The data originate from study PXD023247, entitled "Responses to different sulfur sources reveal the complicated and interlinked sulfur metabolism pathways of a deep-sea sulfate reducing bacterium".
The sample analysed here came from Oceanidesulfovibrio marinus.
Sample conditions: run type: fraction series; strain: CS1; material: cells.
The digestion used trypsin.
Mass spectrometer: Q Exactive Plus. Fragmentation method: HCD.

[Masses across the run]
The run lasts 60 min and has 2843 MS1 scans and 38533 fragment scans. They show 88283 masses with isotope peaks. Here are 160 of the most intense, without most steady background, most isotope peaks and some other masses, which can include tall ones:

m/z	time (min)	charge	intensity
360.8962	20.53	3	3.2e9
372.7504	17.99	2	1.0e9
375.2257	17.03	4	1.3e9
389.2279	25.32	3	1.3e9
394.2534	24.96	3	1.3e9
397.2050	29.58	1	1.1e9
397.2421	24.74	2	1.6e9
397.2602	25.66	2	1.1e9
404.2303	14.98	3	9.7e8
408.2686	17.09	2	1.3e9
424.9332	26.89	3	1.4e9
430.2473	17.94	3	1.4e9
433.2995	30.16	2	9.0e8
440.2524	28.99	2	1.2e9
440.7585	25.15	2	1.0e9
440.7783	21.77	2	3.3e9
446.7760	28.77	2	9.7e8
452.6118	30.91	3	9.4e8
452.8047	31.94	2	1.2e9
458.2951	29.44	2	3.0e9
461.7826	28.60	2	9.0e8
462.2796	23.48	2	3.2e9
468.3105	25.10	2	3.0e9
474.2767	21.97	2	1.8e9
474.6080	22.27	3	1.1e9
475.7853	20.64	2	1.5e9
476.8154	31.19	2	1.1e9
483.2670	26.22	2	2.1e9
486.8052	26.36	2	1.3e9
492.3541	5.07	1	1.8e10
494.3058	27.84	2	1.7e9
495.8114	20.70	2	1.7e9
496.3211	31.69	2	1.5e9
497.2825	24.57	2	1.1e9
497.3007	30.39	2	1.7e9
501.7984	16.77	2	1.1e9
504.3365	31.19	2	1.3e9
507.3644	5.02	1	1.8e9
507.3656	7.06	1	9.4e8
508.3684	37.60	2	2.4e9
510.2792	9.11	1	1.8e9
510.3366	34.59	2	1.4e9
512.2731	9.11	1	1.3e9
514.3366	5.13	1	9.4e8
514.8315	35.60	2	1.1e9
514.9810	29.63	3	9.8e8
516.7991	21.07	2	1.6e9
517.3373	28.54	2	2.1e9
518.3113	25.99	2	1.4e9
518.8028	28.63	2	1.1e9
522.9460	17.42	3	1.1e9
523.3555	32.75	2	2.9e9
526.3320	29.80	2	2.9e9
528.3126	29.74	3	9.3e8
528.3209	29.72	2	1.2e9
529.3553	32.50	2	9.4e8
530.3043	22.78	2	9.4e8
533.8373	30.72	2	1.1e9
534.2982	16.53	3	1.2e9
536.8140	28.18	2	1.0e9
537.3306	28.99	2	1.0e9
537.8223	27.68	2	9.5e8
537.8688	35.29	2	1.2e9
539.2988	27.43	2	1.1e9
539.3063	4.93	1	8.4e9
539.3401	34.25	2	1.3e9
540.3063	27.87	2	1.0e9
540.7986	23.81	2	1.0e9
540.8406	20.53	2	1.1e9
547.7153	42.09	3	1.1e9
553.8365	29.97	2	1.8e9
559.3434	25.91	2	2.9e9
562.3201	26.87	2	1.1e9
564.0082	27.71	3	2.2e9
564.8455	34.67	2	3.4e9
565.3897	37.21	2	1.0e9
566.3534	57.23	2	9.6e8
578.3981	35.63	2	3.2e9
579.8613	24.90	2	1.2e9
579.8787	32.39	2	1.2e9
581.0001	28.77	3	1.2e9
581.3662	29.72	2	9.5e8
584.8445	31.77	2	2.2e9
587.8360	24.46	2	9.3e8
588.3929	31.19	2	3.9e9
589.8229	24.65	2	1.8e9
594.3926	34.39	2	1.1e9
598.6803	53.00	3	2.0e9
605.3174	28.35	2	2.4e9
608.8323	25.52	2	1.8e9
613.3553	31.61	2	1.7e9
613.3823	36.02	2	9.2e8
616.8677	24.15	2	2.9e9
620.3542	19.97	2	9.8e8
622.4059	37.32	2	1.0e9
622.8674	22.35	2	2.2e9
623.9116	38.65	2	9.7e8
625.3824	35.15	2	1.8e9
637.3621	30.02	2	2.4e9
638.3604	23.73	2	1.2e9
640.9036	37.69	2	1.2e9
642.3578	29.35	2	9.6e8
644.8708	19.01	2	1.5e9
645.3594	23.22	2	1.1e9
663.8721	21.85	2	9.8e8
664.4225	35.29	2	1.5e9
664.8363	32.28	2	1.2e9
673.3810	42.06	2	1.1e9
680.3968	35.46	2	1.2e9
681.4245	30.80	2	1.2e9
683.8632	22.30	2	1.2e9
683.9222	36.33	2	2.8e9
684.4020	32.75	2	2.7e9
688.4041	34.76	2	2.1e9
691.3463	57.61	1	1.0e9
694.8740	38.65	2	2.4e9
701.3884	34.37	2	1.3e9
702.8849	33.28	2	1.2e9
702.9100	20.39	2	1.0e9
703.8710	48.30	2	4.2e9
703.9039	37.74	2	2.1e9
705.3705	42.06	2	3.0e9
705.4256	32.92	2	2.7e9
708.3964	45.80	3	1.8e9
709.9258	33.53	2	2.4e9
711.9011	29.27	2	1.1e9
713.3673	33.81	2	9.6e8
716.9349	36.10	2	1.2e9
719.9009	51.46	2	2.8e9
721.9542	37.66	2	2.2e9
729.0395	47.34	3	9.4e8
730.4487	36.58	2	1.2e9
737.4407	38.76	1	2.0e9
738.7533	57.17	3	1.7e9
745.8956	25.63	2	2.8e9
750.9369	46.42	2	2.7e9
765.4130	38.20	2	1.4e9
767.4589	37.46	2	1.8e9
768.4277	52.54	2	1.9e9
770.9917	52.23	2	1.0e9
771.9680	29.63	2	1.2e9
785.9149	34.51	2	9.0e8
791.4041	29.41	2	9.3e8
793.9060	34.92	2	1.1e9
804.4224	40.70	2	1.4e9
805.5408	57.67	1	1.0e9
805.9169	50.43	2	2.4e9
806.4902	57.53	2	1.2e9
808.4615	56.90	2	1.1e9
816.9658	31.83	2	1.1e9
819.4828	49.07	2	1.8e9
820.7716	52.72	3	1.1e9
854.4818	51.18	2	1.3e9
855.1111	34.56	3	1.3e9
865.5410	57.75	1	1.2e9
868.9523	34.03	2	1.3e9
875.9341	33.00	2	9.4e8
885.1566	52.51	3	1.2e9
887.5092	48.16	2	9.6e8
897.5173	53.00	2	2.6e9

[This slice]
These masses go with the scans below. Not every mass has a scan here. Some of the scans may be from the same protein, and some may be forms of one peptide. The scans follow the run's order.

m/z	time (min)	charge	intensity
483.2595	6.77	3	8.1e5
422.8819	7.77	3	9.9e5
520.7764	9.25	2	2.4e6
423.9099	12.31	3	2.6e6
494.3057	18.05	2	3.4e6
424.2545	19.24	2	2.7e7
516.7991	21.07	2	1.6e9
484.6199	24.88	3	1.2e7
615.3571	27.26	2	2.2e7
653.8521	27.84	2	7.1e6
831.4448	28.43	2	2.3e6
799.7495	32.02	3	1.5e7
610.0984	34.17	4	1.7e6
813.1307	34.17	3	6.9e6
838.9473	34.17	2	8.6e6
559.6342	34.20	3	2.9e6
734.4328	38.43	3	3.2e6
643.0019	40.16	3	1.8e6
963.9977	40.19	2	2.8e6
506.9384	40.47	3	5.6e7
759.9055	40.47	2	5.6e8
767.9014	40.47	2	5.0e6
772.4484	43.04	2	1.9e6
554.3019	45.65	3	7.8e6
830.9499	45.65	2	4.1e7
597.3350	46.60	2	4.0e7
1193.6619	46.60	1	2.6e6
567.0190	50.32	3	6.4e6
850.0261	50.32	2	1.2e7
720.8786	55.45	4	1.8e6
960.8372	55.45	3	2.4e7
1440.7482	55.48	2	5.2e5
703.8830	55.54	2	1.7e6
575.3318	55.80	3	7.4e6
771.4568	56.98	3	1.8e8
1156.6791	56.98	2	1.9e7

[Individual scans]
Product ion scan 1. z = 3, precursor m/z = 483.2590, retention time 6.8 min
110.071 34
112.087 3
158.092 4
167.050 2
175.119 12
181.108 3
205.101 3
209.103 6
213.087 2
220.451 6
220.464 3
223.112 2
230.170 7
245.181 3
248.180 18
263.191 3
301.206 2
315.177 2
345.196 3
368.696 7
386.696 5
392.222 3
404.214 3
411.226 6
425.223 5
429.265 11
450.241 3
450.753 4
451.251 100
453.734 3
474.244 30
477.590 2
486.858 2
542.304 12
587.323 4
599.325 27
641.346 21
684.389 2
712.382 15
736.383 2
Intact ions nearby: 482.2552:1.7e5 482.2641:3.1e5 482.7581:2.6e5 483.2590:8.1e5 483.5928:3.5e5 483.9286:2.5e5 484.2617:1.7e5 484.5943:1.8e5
Peak identities: 110.071 (imm(H)), 112.087 (imm(R-NH3)), 158.092 (y1-NH3), 175.119 (y1), 181.108 (internal AH-CO), 209.103 (internal AH), 213.087 (internal PD), 230.170 (whole tag), 301.206 (b1), 368.696 (y7(2+)), 404.214 (y8(2+)), 425.223 (b6(2+)), 429.265 (b2), 453.734 (b7(2+)), 542.304 (y5), 599.325 (y6), 641.346 (b4), 684.389 (a5), 712.382 (b5), 736.383 (y7)
Sequence: [+229.1629]-AQPDAHGPAQAR (99%)

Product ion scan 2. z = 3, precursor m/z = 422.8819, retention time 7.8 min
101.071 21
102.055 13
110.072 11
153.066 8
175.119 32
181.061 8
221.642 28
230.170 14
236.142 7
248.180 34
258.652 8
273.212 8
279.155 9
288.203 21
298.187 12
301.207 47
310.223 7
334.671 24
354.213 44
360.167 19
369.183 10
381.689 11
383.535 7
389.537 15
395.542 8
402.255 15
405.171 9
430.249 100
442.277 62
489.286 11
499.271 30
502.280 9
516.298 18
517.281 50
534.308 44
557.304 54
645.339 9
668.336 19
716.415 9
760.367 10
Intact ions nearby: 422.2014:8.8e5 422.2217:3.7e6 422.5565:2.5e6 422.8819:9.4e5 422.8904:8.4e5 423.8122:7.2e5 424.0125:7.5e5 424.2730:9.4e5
Peak identities: 101.071 (imm(Q)), 102.055 (imm(E)), 175.119 (y1), 230.170 (whole tag), 273.212 (a1), 288.203 (y2), 301.207 (b1), 402.255 (a2), 430.249 (b2), 442.277 (y4-CH4SO), 489.286 (a3), 499.271 (b3-H2O), 517.281 (b3), 557.304 (y5-CH4SO), 645.339 (b4), 760.367 (b5)
Sequence: [+229.1629]-AESQDAM[+15.9949]LR selected as M+1 (90%)

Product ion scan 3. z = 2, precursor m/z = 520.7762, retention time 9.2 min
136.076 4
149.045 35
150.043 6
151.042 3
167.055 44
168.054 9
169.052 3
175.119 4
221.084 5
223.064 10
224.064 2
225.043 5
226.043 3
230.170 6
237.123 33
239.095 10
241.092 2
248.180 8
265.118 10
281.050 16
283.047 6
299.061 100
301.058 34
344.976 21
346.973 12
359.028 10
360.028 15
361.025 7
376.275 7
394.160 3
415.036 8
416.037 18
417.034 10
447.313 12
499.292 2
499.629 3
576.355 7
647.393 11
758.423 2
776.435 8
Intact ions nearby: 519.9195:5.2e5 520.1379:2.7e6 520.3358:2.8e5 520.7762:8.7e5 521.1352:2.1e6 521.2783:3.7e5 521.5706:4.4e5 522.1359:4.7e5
Peak identities: 136.076 (imm(Y)), 230.170 (whole tag), 237.123 (a2), 265.118 (b2), 376.275 (y1), 394.160 (b3), 447.313 (y2), 576.355 (y3), 647.393 (y4), 758.423 (y5-H2O), 776.435 (y5)
Sequence: TYEAEAK[+229.1629] (90%)

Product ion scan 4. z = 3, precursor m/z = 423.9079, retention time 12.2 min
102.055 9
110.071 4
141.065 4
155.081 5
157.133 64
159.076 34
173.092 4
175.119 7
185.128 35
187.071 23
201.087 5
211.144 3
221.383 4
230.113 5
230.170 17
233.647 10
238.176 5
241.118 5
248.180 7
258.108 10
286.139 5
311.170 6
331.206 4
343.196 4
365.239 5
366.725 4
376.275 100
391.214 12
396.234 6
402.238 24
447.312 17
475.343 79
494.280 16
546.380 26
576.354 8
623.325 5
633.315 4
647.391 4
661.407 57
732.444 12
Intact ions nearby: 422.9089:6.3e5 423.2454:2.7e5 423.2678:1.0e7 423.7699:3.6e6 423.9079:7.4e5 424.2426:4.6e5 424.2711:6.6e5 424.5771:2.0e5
Relative to scan 3, this peptide measures about 229.16 Da heavier. Shared peaks include scan 3's y1, y2, y3 and y4. Shifted by that mass: that scan's b2 to 494.280, b3 to 623.325.
Peak identities: 102.055 (imm(E)), 230.170 (whole tag), 376.275 (y1), 447.312 (y2), 494.280 (b2), 576.354 (y3), 623.325 (b3), 647.391 (y4)
Sequence: [+229.1629]-TYEAEAK[+229.1629] (99%)

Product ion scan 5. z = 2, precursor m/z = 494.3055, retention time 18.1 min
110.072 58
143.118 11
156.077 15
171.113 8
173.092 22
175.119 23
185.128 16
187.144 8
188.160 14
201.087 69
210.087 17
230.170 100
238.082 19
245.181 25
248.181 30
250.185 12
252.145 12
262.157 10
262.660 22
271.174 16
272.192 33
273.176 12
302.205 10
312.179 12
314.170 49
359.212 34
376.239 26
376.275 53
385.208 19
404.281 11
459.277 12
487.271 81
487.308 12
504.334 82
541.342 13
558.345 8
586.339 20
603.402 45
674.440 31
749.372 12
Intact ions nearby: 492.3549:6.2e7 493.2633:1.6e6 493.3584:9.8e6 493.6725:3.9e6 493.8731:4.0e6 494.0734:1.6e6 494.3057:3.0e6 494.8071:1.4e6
Peak identities: 173.092 (a2), 201.087 (b2), 230.170 (whole tag), 314.170 (b3), 376.275 (y1), 385.208 (b4), 487.308 (y2-NH3), 504.334 (y2), 603.402 (y3), 674.440 (y4)
Sequence: AELAVQK[+229.1629] (99%)

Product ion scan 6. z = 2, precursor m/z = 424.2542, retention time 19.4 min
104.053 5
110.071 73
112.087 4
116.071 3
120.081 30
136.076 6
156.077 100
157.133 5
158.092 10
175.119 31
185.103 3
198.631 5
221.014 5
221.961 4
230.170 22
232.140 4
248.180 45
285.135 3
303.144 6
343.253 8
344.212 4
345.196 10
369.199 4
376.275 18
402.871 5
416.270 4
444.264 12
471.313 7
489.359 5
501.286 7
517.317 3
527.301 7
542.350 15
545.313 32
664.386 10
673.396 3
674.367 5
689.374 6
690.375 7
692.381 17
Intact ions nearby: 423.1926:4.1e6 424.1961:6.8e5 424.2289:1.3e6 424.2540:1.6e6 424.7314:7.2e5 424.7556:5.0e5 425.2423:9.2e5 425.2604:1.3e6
Peak identities: no assignments
Sequence: no peptide assigned

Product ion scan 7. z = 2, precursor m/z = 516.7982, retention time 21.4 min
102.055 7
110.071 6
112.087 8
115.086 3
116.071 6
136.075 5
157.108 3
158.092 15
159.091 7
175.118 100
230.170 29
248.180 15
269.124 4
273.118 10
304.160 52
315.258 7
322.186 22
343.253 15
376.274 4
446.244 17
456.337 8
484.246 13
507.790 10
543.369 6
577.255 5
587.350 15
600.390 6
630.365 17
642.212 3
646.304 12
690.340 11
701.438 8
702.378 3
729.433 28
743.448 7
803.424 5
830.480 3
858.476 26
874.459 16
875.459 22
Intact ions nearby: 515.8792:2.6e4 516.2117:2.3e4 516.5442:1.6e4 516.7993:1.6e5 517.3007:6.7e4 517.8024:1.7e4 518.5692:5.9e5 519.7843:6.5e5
Peak identities: 102.055 (imm(E)), 112.087 (imm(R-NH3)), 157.108 (y1-H2O), 158.092 (y1-NH3), 175.118 (y1), 230.170 (whole tag), 304.160 (y2), 315.258 (a1), 343.253 (b1), 456.337 (b2), 507.790 (prec-H2O(2+)), 543.369 (b3), 577.255 (y5), 600.390 (b4), 690.340 (y6), 701.438 (a5), 729.433 (b5), 830.480 (a6), 858.476 (b6)
Sequence: [+229.1629]-LLSGEER (50%) or [+229.1629]-LLSEADR (30%) or something else (20%)

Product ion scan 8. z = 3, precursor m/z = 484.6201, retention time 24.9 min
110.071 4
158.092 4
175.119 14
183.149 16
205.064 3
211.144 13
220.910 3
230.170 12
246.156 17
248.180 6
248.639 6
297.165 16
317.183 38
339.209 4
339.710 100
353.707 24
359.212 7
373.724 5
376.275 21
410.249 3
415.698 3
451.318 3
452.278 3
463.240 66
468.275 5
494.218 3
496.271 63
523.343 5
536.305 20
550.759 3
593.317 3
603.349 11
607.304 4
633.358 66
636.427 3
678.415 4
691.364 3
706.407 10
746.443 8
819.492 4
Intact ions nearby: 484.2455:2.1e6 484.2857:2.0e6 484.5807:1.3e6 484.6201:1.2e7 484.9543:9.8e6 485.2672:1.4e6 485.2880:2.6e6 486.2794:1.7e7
Peak identities: 110.071 (imm(H)), 183.149 (internal PL-CO), 211.144 (internal PL), 230.170 (whole tag), 248.639 (b2(2+)), 297.165 (b3(2+)), 317.183 (y3(2+)), 353.707 (b4(2+)), 359.212 (b1), 373.724 (y4(2+)), 376.275 (y1), 410.249 (b5(2+)), 468.275 (a2), 496.271 (b2), 536.305 (y2), 633.358 (y3), 678.415 (a4), 706.407 (b4), 746.443 (y4), 819.492 (b5)
Sequence: [+229.1629]-EHPLLPC[+57.0215]K[+229.1629] (99%)

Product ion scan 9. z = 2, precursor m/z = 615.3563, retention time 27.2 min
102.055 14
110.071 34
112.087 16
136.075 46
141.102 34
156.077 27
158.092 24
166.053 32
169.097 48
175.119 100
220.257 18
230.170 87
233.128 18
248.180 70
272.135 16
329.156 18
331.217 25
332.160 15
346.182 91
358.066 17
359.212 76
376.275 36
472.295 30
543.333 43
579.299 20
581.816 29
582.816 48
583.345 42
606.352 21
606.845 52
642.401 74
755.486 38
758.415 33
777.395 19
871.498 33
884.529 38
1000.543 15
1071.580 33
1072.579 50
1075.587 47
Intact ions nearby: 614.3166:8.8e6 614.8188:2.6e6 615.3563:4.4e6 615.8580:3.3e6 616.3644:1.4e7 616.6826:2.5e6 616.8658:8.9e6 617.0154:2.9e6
Peak identities: 102.055 (imm(E)), 112.087 (imm(R-NH3)), 158.092 (y1-NH3), 175.119 (y1), 230.170 (whole tag), 272.135 (y2-NH3), 329.156 (y3-NH3), 331.217 (a1), 346.182 (y3), 359.212 (b1), 472.295 (b2), 543.333 (b3), 606.352 (prec-H2O(2+)), 606.845 (prec-NH3(2+)), 642.401 (b4), 755.486 (b5), 758.415 (y7), 871.498 (y8), 884.529 (b6)
Sequence: [+229.1629]-EIAVIEGNR (99%)

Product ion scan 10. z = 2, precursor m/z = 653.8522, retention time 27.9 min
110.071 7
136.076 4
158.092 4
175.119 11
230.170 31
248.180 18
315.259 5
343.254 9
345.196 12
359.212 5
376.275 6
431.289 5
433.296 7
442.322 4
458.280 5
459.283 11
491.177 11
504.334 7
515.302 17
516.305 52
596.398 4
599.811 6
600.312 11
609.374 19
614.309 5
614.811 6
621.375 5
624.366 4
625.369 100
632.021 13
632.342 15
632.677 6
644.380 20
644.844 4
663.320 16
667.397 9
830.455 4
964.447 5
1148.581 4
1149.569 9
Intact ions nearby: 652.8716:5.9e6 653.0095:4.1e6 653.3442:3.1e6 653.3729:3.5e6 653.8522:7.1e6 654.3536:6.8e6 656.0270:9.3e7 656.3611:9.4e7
Peak identities: 158.092 (y1-NH3), 175.119 (y1), 230.170 (whole tag), 315.259 (a1), 343.254 (b1), 442.322 (b2), 644.380 (b4), 644.844 (prec-H2O(2+)), 663.320 (y5), 830.455 (b5), 964.447 (y8)
Sequence: [+229.1629]-IVSDWQSSR (99%)

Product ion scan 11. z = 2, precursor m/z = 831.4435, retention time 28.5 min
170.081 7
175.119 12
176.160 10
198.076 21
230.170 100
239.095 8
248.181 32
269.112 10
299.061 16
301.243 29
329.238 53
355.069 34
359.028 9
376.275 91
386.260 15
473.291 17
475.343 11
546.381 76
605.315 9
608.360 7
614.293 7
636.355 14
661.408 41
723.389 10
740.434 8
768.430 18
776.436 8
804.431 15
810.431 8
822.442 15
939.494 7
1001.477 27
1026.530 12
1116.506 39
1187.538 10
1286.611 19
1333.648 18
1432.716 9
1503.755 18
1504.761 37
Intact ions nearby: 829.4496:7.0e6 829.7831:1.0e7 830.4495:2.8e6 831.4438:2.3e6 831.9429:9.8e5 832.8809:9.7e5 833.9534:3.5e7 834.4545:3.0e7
Peak identities: 230.170 (whole tag), 301.243 (a1), 329.238 (b1), 376.275 (y1), 386.260 (b2), 473.291 (b3), 475.343 (y2), 546.381 (y3), 608.360 (a4), 636.355 (b4), 661.408 (y4), 723.389 (b5), 776.436 (y5), 822.442 (prec-H2O(2+)), 939.494 (y6), 1001.477 (b7), 1026.530 (y7), 1116.506 (b8), 1187.538 (b9), 1286.611 (b10), 1333.648 (y10)
Sequence: [+229.1629]-VGSYSYDDAVK[+229.1629] (99%)

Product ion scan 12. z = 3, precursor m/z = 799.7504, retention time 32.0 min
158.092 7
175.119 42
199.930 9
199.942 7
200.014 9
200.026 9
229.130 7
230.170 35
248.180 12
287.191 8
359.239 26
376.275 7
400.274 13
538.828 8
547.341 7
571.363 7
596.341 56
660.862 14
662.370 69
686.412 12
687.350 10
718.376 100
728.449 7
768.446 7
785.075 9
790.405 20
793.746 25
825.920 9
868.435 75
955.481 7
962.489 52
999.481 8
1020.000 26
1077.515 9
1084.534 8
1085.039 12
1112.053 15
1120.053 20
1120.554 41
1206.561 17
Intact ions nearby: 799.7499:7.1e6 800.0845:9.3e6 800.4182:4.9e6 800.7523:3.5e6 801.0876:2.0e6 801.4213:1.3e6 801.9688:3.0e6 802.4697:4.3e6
Peak identities: 158.092 (y1-NH3), 175.119 (y1), 229.130 (y2-NH3), 230.170 (whole tag), 287.191 (b1), 359.239 (y3), 400.274 (b2), 538.828 (b6(2+)), 547.341 (b3), 596.341 (b7(2+)), 660.862 (b8(2+)), 662.370 (b4), 718.376 (b9(2+)), 790.405 (b11(2+)), 793.746 (prec-H2O(3+)), 825.920 (b12(2+)), 868.435 (y15(2+)), 955.481 (b15(2+)), 962.489 (y10), 999.481 (y17(2+)), 1020.000 (b16(2+)), 1077.515 (y11), 1112.053 (b18(2+)), 1206.561 (y12)
Sequence: [+229.1629]-GLFDGK[+229.1629]DEDGSASTAELAR (99%)

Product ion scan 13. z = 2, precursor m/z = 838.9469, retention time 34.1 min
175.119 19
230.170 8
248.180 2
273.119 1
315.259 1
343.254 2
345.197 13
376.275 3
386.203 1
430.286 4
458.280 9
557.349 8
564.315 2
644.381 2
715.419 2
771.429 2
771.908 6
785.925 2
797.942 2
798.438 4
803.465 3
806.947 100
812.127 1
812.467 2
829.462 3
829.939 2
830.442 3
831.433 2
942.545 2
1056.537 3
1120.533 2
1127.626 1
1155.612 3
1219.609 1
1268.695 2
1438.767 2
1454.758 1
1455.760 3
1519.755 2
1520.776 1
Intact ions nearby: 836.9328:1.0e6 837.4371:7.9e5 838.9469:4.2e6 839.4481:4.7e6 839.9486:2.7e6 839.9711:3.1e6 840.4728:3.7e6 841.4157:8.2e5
Peak identities: 175.119 (y1), 230.170 (whole tag), 273.119 (y2-NH3), 345.197 (b1), 386.203 (y3-NH3), 430.286 (a2), 458.280 (b2), 557.349 (b3), 644.381 (b4), 715.419 (b5), 806.947 (prec-CH4SO(2+)), 829.462 (b6), 829.939 (prec-H2O(2+)), 830.442 (prec-H2O(2+)+i), 942.545 (b7), 1056.537 (y10-CH4SO), 1120.533 (y10), 1127.626 (b9), 1155.612 (y11-CH4SO), 1219.609 (y11), 1268.695 (y12-CH4SO), 1438.767 (b12-CH4SO)
Sequence: [+229.1629]-DIVSANINAM[+15.9949]LDR (99%)

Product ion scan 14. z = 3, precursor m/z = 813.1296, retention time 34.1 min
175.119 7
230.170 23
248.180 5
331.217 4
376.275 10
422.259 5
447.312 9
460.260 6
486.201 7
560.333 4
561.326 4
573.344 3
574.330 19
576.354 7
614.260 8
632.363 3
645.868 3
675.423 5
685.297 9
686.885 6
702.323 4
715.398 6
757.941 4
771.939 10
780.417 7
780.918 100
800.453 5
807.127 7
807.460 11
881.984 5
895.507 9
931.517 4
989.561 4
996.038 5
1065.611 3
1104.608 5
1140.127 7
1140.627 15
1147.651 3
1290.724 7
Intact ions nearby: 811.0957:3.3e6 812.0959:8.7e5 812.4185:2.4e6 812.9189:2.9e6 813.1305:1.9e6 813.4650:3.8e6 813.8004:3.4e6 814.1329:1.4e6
Peak identities: 230.170 (whole tag), 331.217 (b1), 376.275 (y1), 447.312 (y2), 460.260 (b2), 573.344 (b3), 574.330 (b6(2+)), 576.354 (y3), 645.868 (y10(2+)), 675.423 (y4), 686.885 (b8(2+)), 715.398 (b9(2+)), 771.939 (b10(2+)), 800.453 (b11(2+)), 807.127 (prec-H2O(3+)), 807.460 (prec-NH3(3+)), 881.984 (b12(2+)), 895.507 (y6), 931.517 (b13(2+)), 989.561 (y14(2+)), 996.038 (b14(2+)), 1065.611 (y8), 1147.651 (b6), 1290.724 (y10)
Sequence: [+229.1629]-TELC[+57.0215]GK[+229.1629]PQGLGYVEAK[+229.1629] (99%)

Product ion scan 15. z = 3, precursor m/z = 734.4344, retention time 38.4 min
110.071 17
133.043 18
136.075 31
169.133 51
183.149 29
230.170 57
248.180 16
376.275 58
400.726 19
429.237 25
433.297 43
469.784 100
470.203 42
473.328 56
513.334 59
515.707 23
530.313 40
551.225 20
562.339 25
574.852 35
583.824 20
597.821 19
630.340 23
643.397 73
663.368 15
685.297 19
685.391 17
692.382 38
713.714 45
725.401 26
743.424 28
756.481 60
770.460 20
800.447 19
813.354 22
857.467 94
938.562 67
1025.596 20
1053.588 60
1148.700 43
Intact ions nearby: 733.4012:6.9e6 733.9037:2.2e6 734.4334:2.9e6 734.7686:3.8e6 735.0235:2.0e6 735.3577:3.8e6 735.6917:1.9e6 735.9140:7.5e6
Peak identities: 110.071 (imm(H)), 230.170 (whole tag), 376.275 (y1), 469.784 (y6(2+)), 513.334 (y2), 574.852 (y8(2+)), 630.340 (b5), 743.424 (b6), 800.447 (b7), 857.467 (b8), 938.562 (y6), 1025.596 (a10), 1053.588 (b10), 1148.700 (y8)
Sequence: [+229.1629]-NTGAGIGGPVPLPTNIHK[+229.1629] (90%)

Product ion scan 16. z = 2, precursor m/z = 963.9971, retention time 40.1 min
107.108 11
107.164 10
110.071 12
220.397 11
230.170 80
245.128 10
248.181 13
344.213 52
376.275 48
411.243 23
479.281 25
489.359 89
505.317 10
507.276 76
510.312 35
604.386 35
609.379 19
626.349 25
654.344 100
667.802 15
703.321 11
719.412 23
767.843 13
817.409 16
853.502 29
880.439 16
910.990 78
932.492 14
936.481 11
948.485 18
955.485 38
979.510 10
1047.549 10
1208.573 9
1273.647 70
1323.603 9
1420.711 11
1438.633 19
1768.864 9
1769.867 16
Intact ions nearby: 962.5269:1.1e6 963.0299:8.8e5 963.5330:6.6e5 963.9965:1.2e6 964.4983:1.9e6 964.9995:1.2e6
Peak identities: 230.170 (whole tag), 245.128 (internal FP), 344.213 (b1), 376.275 (y1), 479.281 (a2), 489.359 (y2), 507.276 (b2), 604.386 (y3), 626.349 (a3), 654.344 (b3), 719.412 (y4), 817.409 (y5-NH3), 880.439 (b5), 948.485 (y6), 955.485 (prec-NH3(2+)), 979.510 (b6), 1047.549 (y7), 1208.573 (b8), 1273.647 (y9), 1323.603 (b9), 1420.711 (y10), 1438.633 (b10)
Sequence: [+229.1629]-NYFPEVNDDDLK[+229.1629] (99%)

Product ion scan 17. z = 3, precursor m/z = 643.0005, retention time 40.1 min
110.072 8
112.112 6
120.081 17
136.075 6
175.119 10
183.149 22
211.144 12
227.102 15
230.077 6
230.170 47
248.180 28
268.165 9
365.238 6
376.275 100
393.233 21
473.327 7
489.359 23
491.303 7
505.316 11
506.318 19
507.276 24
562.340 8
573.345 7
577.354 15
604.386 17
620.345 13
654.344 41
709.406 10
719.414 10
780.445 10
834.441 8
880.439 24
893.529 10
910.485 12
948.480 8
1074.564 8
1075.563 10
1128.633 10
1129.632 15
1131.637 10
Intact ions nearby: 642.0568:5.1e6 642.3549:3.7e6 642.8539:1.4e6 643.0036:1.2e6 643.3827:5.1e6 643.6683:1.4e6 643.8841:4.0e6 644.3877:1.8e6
The same neutral mass as scan 16, at another charge and at about the same time. Recurring here: that scan's b2, b3, b5, y1, y2, y3, y4 and y6.
Peak identities: 120.081 (imm(F)), 136.075 (imm(Y)), 227.102 (internal PE), 230.077 (internal ND), 230.170 (whole tag), 376.275 (y1), 489.359 (y2), 507.276 (b2), 604.386 (y3), 654.344 (b3), 719.414 (y4), 834.441 (y5), 880.439 (b5), 948.480 (y6)
Sequence: [+229.1629]-NYFPEVNDDDLK[+229.1629] (98%)
Likely also present: [+229.1629]-YLAFADK[+229.1629]/2 at m/z 643.38, with 491.303 (y2), 506.318 (b2), 562.340 (y3), 577.354 (b3), 709.406 (y4), 780.445 (y5), 893.529 (y6), 910.485 (b6)

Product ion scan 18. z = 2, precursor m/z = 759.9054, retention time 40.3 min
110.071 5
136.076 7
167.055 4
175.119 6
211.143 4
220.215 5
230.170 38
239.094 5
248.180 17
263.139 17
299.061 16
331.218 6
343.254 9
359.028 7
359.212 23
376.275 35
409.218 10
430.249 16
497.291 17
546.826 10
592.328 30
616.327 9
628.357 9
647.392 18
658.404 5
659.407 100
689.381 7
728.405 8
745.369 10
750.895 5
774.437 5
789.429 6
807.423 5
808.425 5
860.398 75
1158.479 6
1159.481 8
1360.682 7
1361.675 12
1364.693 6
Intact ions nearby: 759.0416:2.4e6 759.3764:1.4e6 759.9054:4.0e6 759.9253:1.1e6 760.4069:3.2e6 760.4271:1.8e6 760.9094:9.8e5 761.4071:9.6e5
Peak identities: 230.170 (whole tag), 331.218 (a1), 359.212 (b1), 376.275 (y1), 430.249 (b2), 616.327 (b3), 659.407 (y3), 745.369 (b4), 750.895 (prec-H2O(2+)), 774.437 (y4), 860.398 (b5)
Sequence: [+229.1629]-EAWEDPWK[+229.1629] (99%)

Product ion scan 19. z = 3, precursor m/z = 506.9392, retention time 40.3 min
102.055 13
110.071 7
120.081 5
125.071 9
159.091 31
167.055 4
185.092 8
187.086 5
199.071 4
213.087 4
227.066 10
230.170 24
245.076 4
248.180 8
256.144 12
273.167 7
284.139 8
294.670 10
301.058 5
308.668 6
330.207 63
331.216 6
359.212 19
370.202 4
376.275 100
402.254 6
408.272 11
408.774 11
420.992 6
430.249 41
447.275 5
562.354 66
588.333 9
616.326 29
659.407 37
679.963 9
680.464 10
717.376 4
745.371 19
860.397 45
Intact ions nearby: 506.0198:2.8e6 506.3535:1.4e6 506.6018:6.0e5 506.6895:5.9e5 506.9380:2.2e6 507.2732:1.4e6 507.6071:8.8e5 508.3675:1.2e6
Same neutral mass as scan 18, at another charge and at about the same time. Shared peaks include that scan's b1, b2, b3, b4, b5, y1 and y3.
Peak identities: 102.055 (imm(E)), 159.091 (imm(W)), 185.092 (internal DP-CO), 213.087 (internal DP), 227.066 (internal ED-H2O), 230.170 (whole tag), 245.076 (internal ED), 256.144 (internal PW-CO), 273.167 (y2-NH3(2+)), 284.139 (internal PW), 330.207 (y3(2+)), 331.216 (a1), 359.212 (b1), 376.275 (y1), 402.254 (a2), 430.249 (b2), 562.354 (y2), 588.333 (a3), 616.326 (b3), 659.407 (y3), 717.376 (a4), 745.371 (b4), 860.397 (b5)
Sequence: [+229.1629]-EAWEDPWK[+229.1629] (99%)

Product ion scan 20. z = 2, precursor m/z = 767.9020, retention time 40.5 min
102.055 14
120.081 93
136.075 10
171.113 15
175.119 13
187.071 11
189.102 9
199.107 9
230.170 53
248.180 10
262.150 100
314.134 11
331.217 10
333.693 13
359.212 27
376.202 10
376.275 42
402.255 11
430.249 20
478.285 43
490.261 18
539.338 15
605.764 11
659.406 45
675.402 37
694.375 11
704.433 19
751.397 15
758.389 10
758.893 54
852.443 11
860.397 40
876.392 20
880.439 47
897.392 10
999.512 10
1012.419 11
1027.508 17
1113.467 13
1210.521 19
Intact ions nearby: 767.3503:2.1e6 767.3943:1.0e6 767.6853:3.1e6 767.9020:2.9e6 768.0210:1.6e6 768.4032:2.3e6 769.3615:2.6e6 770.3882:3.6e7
Peak identities: 102.055 (imm(E)), 230.170 (whole tag), 331.217 (a1), 359.212 (b1), 376.275 (y1), 402.255 (a2), 430.249 (b2), 675.402 (y3), 758.893 (prec-H2O(2+)), 860.397 (b5)
Sequence: [+229.1629]-EAWEDPW[+15.9949]K[+229.1629] (30%) or [+229.1629]-EAW[+15.9949]EDPWK[+229.1629] (5%) or something else (65%)

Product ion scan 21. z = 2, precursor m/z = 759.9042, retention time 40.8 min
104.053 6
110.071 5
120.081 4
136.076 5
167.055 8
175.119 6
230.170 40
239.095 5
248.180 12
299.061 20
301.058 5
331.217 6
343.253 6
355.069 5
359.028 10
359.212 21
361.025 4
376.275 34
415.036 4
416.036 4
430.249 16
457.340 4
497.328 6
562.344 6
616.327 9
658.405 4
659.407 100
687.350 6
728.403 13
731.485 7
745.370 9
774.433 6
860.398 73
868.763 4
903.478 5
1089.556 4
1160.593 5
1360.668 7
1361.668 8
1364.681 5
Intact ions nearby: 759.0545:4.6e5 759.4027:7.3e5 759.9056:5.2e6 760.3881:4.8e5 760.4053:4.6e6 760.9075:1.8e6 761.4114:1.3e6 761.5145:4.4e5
The same neutral mass as scan 19, in a different charge state and at about the same time. The peaks in common include scan 19's b1, b2, b3, b4, b5, y1 and y3.
Peak identities: 230.170 (whole tag), 331.217 (a1), 359.212 (b1), 376.275 (y1), 430.249 (b2), 616.327 (b3), 659.407 (y3), 745.370 (b4), 774.433 (y4), 860.398 (b5), 903.478 (y5), 1089.556 (y6), 1160.593 (y7)
Sequence: [+229.1629]-EAWEDPWK[+229.1629] (99%)

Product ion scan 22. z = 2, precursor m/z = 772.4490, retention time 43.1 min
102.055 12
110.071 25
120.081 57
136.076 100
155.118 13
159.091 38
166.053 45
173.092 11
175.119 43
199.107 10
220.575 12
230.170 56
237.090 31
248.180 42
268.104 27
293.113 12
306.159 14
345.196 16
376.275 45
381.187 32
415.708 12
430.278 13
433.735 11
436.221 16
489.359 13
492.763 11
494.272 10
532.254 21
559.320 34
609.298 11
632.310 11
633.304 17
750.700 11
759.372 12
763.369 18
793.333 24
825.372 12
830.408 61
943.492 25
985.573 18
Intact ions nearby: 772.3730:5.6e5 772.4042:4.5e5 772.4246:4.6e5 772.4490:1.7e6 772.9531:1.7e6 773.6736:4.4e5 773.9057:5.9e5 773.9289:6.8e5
Peak identities: 102.055 (imm(E)), 175.119 (y1), 230.170 (whole tag), 430.278 (b2), 559.320 (b3), 985.573 (b7)
Sequence: [+229.1629]-SIEIVVDEGVVR (50%) or something else (50%)

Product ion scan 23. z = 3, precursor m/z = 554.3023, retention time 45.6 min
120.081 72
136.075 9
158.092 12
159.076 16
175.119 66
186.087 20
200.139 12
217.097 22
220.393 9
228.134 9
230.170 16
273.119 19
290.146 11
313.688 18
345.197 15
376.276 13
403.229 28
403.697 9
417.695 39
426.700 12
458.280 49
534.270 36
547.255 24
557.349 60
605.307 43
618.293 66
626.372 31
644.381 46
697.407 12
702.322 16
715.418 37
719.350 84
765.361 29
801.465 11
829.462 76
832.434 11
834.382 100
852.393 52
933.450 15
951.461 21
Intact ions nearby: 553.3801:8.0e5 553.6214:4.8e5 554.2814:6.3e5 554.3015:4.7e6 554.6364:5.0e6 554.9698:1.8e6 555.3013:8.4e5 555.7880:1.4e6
Relative to scan 13, this peptide measures about 15.99 Da lighter. Shared peaks include scan 13's b1, b2, b3, b4, b5, b6 and y1.
Peak identities: 158.092 (y1-NH3), 159.076 (internal SA), 175.119 (y1), 186.087 (internal AN), 200.139 (internal NI-CO), 228.134 (internal NI), 230.170 (whole tag), 273.119 (y2-NH3), 290.146 (y2), 345.197 (b1), 403.229 (y3), 458.280 (b2), 534.270 (y4), 557.349 (b3), 605.307 (y5), 626.372 (b4-H2O), 644.381 (b4), 697.407 (b5-H2O), 702.322 (y6-NH3), 715.418 (b5), 719.350 (y6), 801.465 (a6), 829.462 (b6), 832.434 (y7)
Sequence: [+229.1629]-DIVSANINAMLDR (99%)

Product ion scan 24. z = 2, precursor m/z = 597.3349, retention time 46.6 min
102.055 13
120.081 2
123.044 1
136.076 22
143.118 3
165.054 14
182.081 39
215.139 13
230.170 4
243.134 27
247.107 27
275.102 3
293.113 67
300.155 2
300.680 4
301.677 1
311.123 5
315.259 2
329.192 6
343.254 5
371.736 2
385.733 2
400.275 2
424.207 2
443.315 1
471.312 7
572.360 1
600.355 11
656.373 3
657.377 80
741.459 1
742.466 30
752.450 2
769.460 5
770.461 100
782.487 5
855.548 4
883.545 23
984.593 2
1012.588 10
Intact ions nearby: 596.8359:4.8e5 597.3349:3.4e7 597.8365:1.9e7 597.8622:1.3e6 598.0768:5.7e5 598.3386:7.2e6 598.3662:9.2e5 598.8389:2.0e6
Peak identities: 102.055 (imm(E)), 136.076 (imm(Y)), 182.081 (y1), 215.139 (internal IE-CO), 230.170 (whole tag), 243.134 (internal IE), 293.113 (y2-H2O), 300.155 (internal EGI), 311.123 (y2), 315.259 (a1), 343.254 (b1), 400.275 (b2), 424.207 (y3), 443.315 (a3), 471.312 (b3), 572.360 (a4), 600.355 (b4), 657.377 (b5), 742.466 (a6), 752.450 (b6-H2O), 770.461 (b6), 855.548 (a7), 883.545 (b7), 984.593 (a8), 1012.588 (b8)
Sequence: [+229.1629]-LGAEGIIEY (99%)

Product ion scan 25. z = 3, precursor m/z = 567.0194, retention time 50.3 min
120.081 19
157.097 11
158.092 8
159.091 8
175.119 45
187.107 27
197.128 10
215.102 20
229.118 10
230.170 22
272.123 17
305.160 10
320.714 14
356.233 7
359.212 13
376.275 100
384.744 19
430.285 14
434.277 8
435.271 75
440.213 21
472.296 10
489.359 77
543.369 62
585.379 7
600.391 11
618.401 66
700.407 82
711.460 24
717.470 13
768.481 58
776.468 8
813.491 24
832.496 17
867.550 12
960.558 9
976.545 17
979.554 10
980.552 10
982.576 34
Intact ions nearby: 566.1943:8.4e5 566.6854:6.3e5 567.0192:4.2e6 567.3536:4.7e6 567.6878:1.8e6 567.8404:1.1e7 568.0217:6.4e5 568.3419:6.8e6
Peak identities: 157.097 (internal GV), 187.107 (internal VD-CO), 215.102 (internal VD), 229.118 (internal VE), 230.170 (whole tag), 272.123 (internal GVD), 376.275 (y1), 430.285 (b2), 440.213 (internal PAGVD), 489.359 (y2), 543.369 (b3), 600.391 (y3-H2O), 618.401 (y3), 711.460 (b5), 717.470 (y4), 768.481 (b6), 832.496 (y5), 867.550 (b7), 982.576 (b8)
Sequence: [+229.1629]-LSLPAGVDVEIK[+229.1629] (99%)
Likely also present: [+229.1629]-EIIDLFR/2 at m/z 567.84, with 175.119 (y1), 435.271 (y3), 472.296 (b2), 585.379 (b3), 700.407 (b4), 776.468 (y6), 813.491 (b5), 960.558 (b6)

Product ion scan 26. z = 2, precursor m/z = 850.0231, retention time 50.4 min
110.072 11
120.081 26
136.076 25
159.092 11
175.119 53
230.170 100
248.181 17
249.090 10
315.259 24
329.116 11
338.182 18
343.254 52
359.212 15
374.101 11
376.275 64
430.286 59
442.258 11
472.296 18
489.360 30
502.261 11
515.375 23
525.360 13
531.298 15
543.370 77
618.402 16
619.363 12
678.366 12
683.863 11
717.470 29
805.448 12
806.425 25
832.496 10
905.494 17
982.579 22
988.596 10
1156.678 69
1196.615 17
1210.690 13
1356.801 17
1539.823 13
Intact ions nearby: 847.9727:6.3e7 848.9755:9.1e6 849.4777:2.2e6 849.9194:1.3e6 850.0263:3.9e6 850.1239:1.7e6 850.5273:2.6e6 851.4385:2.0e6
Same neutral mass as scan 25, at another charge and at about the same time. Shared peaks include that scan's b2, b3, b8, y1, y2, y3, y4 and y5.
Peak identities: 230.170 (whole tag), 315.259 (a1), 343.254 (b1), 376.275 (y1), 430.286 (b2), 489.360 (y2), 515.375 (a3), 525.360 (b3-H2O), 543.370 (b3), 618.402 (y3), 717.470 (y4), 832.496 (y5), 982.579 (b8), 988.596 (y7), 1156.678 (y9), 1210.690 (b10), 1356.801 (y11)
Sequence: [+229.1629]-LSLPAGVDVEIK[+229.1629] (99%)

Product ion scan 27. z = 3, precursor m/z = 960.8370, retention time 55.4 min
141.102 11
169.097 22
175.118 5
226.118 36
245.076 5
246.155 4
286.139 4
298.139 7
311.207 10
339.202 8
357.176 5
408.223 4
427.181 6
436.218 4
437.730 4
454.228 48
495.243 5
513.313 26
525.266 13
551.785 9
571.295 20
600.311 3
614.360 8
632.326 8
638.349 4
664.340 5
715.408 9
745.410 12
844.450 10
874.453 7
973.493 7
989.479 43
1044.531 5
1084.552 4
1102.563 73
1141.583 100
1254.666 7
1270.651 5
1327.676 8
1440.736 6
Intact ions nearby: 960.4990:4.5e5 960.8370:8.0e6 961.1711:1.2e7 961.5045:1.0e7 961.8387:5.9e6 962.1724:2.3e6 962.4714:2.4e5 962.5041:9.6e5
Peak identities: 141.102 (internal PA-CO), 169.097 (internal PA), 175.118 (y1), 226.118 (internal PAG), 245.076 (internal ED), 246.155 (y2), 286.139 (internal GID), 298.139 (internal PAE), 339.202 (internal LPAG), 357.176 (internal AGID), 427.181 (internal PAEE), 454.228 (internal PAGID), 513.313 (y5), 525.266 (internal PAGIDA), 571.295 (y11(2+)), 614.360 (y6), 632.326 (b3), 715.408 (y7), 745.410 (b4), 844.450 (y8), 874.453 (b5), 973.493 (y9), 989.479 (b6), 1044.531 (y10), 1084.552 (b7-H2O), 1102.563 (b7), 1141.583 (y11), 1254.666 (y12), 1270.651 (b9), 1327.676 (b10), 1440.736 (prec(2+))
Sequence: [+229.1629]-C[+57.0215]ELLEDLPAGIDALPAEETTPGLAR (99%)

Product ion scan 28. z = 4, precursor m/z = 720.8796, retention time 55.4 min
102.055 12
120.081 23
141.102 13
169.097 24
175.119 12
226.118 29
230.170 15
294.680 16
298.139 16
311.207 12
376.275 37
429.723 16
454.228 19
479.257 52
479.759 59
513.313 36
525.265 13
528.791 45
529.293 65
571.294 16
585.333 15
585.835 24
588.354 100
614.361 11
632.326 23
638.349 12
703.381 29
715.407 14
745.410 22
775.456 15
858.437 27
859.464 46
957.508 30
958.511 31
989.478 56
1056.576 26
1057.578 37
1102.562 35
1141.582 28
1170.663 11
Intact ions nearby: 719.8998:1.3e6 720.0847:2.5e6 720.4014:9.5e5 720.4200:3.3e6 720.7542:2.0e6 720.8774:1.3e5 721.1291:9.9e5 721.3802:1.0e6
The same neutral mass as scan 27, at another charge and at about the same time. The peaks in common include scan 27's b6, b7, y1, y5, y6, y7, y11 and y11(2+).
Peak identities: 102.055 (imm(E)), 175.119 (y1), 226.118 (internal PAG), 230.170 (whole tag), 298.139 (internal PAE), 454.228 (internal PAGID), 513.313 (y5), 525.265 (internal PAGIDA), 571.294 (y11(2+)), 614.361 (y6), 632.326 (b3), 715.407 (y7), 745.410 (b4), 989.478 (b6), 1102.562 (b7), 1141.582 (y11)
Sequence: [+229.1629]-C[+57.0215]ELLEDLPAGIDALPAEETTPGLAR (90%)

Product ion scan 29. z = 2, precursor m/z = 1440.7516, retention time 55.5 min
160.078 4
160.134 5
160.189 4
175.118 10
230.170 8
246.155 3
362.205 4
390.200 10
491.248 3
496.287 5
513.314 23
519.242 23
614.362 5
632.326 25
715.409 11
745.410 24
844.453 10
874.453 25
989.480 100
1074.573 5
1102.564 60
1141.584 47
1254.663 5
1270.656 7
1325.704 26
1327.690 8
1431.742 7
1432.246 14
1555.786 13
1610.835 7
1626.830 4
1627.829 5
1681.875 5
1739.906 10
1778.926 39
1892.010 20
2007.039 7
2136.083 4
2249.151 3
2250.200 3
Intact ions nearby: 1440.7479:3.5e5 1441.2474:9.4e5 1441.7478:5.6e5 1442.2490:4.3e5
The same neutral mass as scan 27, in a different charge state and at about the same time. Shared peaks include that scan's y1, y2, y5, y6, y7, y8, y11 and y12.
Peak identities: 175.118 (y1), 230.170 (whole tag), 246.155 (y2), 362.205 (a1), 390.200 (b1), 491.248 (a2), 496.287 (y5-NH3), 513.314 (y5), 519.242 (b2), 614.362 (y6), 632.326 (b3), 715.409 (y7), 745.410 (b4), 844.453 (y8), 874.453 (b5), 989.480 (b6), 1074.573 (a7), 1102.564 (b7), 1141.584 (y11), 1254.663 (y12), 1270.656 (b9), 1325.704 (y13), 1431.742 (prec-H2O(2+)), 1432.246 (prec-H2O(2+)+i), 1555.786 (b12), 1610.835 (y16), 1626.830 (b13), 1627.829 (b13+i), 1681.875 (y17), 1739.906 (b14), 1778.926 (y18), 1892.010 (y19), 2007.039 (y20), 2136.083 (y21), 2249.151 (y22)
Sequence: [+229.1629]-C[+57.0215]ELLEDLPAGIDALPAEETTPGLAR (99%)

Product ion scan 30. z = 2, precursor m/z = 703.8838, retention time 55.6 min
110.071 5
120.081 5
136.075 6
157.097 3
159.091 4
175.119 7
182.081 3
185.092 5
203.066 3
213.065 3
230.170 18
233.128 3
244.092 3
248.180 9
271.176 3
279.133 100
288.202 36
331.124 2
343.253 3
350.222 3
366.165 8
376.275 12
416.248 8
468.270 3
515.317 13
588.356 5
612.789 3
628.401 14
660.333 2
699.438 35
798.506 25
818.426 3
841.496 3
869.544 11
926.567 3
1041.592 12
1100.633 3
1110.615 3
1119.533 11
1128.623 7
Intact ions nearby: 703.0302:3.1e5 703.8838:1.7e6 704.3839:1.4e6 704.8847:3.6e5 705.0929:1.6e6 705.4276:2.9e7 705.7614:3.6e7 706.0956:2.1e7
Peak identities: 136.075 (imm(Y)), 157.097 (internal SP-CO), 159.091 (imm(W)), 182.081 (y1), 185.092 (internal SP), 203.066 (internal DS), 230.170 (whole tag), 244.092 (internal AGD), 279.133 (y2), 331.124 (internal AGDS), 366.165 (y3), 416.248 (b1), 515.317 (b2), 628.401 (b3), 699.438 (b4), 798.506 (b5), 869.544 (b6), 926.567 (b7), 1041.592 (b8), 1100.633 (a9), 1110.615 (b9-H2O), 1128.623 (b9)
Sequence: [+229.1629]-WVLAVAGDSPY (99%)

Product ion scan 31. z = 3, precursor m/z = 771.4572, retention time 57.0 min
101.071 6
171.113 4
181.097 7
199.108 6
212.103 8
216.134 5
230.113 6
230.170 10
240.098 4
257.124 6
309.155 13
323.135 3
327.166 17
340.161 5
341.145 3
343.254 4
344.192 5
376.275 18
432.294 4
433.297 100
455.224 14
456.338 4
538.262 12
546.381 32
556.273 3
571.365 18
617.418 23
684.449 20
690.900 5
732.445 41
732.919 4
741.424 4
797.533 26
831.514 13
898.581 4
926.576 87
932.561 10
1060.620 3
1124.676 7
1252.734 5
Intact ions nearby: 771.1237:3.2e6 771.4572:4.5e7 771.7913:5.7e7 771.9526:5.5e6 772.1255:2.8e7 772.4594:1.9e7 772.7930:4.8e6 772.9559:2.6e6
Peak identities: 101.071 (imm(Q)), 171.113 (internal LG), 181.097 (internal PT-H2O), 199.108 (internal PT), 212.103 (internal TQ-H2O), 230.113 (internal TQ), 230.170 (whole tag), 257.124 (internal QQ), 309.155 (internal PTQ-H2O), 327.166 (internal PTQ), 343.254 (b1), 376.275 (y1), 433.297 (y2), 455.224 (internal PTQQ), 456.338 (b2), 546.381 (y3), 556.273 (internal PTQQT), 571.365 (b3), 617.418 (y4), 684.449 (b4), 732.445 (y5), 797.533 (b5), 831.514 (y6), 898.581 (a6), 926.576 (b6), 932.561 (y7), 1060.620 (y8), 1124.676 (b8), 1252.734 (b9)
Sequence: [+229.1629]-LLDILEPTQQTVDALGK[+229.1629] (99%)

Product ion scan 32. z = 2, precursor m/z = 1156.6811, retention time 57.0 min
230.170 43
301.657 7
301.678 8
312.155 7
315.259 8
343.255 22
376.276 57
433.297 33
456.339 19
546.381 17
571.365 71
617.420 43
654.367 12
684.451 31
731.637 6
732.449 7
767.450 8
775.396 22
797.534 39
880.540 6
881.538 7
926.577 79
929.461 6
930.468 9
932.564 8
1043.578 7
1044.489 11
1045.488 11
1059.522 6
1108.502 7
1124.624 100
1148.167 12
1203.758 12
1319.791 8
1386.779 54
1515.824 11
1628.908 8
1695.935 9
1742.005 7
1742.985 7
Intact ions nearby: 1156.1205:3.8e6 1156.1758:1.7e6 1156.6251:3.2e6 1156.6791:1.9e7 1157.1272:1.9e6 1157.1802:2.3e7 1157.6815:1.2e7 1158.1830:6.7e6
Same neutral mass as scan 31, in a different charge state and at about the same time. The peaks in common include that scan's b5, b6, y1, y2, y3, y4, y5 and y7.
Peak identities: 230.170 (whole tag), 315.259 (a1), 343.255 (b1), 376.276 (y1), 433.297 (y2), 456.339 (b2), 546.381 (y3), 571.365 (b3), 617.420 (y4), 684.451 (b4), 732.449 (y5), 797.534 (b5), 926.577 (b6), 932.564 (y7), 1148.167 (prec-NH3(2+)), 1386.779 (y11), 1515.824 (y12), 1628.908 (y13), 1695.935 (b13), 1742.005 (y14)
Sequence: [+229.1629]-LLDILEPTQQTVDALGK[+229.1629] (99%)

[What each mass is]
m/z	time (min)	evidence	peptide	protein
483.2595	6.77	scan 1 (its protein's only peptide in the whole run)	[+229.1629]-AQPDAHGPAQAR	Uncharacterized protein (A0ABX6NJ69) (rests on one peptide)
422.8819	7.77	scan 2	[+229.1629]-AESQDAM[+15.9949]LR selected as M+1	pspA
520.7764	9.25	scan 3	TYEAEAK[+229.1629]	Uncharacterized protein (A0A6P1ZE94)
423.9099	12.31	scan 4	[+229.1629]-TYEAEAK[+229.1629]	Uncharacterized protein (A0A6P1ZE94)
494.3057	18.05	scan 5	AELAVQK[+229.1629]	pspA
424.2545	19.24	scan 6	unknown	-
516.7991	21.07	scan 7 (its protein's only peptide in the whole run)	[+229.1629]-LLSGEER (uncertain)	Chemotaxis protein CheW (A0A6P1ZIQ1), if the peptide is right (rests on one peptide)
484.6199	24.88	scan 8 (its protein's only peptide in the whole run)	[+229.1629]-EHPLLPC[+57.0215]K[+229.1629]	Flavodoxin family protein (A0A6P1ZBE6) (rests on one peptide)
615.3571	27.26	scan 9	[+229.1629]-EIAVIEGNR	cbiA
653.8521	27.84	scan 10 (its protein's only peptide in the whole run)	[+229.1629]-IVSDWQSSR	Cytochrome C (A0ABX6NLC8) (rests on one peptide)
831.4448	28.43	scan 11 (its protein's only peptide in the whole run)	[+229.1629]-VGSYSYDDAVK[+229.1629]	Lipoprotein (A0A6P1ZCC8) (rests on one peptide)
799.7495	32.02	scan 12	[+229.1629]-GLFDGK[+229.1629]DEDGSASTAELAR	cbiA
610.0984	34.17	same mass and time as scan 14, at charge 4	[+229.1629]-TELC[+57.0215]GK[+229.1629]PQGLGYVEAK[+229.1629]	cbiA
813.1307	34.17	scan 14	[+229.1629]-TELC[+57.0215]GK[+229.1629]PQGLGYVEAK[+229.1629]	cbiA
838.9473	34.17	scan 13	[+229.1629]-DIVSANINAM[+15.9949]LDR	pspA
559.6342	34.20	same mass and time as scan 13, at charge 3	[+229.1629]-DIVSANINAM[+15.9949]LDR	pspA
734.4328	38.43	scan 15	[+229.1629]-NTGAGIGGPVPLPTNIHK[+229.1629]	rpsJ
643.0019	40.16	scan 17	[+229.1629]-NYFPEVNDDDLK[+229.1629]	hisG
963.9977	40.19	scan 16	[+229.1629]-NYFPEVNDDDLK[+229.1629]	hisG
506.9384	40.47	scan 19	[+229.1629]-EAWEDPWK[+229.1629]	hisG
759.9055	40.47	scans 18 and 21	[+229.1629]-EAWEDPWK[+229.1629]	hisG
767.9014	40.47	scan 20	[+229.1629]-EAWEDPW[+15.9949]K[+229.1629] (only a guess)	hisG, if the peptide is right
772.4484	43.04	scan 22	[+229.1629]-SIEIVVDEGVVR (only a guess)	hisG, if the peptide is right
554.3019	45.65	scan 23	[+229.1629]-DIVSANINAMLDR	pspA
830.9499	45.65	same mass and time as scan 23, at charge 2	[+229.1629]-DIVSANINAMLDR	pspA
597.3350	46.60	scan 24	[+229.1629]-LGAEGIIEY	hisG
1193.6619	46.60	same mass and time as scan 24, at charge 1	[+229.1629]-LGAEGIIEY	hisG
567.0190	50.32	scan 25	[+229.1629]-LSLPAGVDVEIK[+229.1629]	rpsJ
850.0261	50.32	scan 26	[+229.1629]-LSLPAGVDVEIK[+229.1629]	rpsJ
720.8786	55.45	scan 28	[+229.1629]-C[+57.0215]ELLEDLPAGIDALPAEETTPGLAR	Uncharacterized protein (A0A6P1ZE94)
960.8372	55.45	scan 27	[+229.1629]-C[+57.0215]ELLEDLPAGIDALPAEETTPGLAR	Uncharacterized protein (A0A6P1ZE94)
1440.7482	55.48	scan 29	[+229.1629]-C[+57.0215]ELLEDLPAGIDALPAEETTPGLAR	Uncharacterized protein (A0A6P1ZE94)
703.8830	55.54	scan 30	[+229.1629]-WVLAVAGDSPY	hisG
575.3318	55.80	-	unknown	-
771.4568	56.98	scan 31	[+229.1629]-LLDILEPTQQTVDALGK[+229.1629]	rpsJ
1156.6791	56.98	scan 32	[+229.1629]-LLDILEPTQQTVDALGK[+229.1629]	rpsJ

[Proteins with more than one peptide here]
- Scans 2, 5, 13 and 23: 3 peptides of Phage shock protein PspA (pspA, A0ABX6NHK4). These scans cover residues 9-21, 75-81 and 159-167 of its 232 residues.
- Scans 3, 4, 27, 28 and 29: 2 peptides of Uncharacterized protein (DQK91_13835, A0A6P1ZE94). These scans cover residues 20-26 and 45-69 of its 123 residues.
- Scans 9, 12 and 14: 3 peptides of Cobyrinate a,c-diamide synthase (cbiA, A0ABX6NJ58). These scans cover residues 92-119 and 369-384 of its 479 residues.
- Scans 15, 25, 26, 31 and 32: 3 peptides of Small ribosomal subunit protein uS10 (rpsJ, A0A6P1ZH05). These scans cover residues 32-49 and 74-102 of its 103 residues.
- Scans 16, 17, 18, 19, 21, 24 and 30: 4 peptides of ATP phosphoribosyltransferase (hisG, A0A6P1ZJL5). These scans cover residues 37-48, 101-111, 195-202 and 279-287 of its 293 residues. Scans 20 and 22 may belong here too.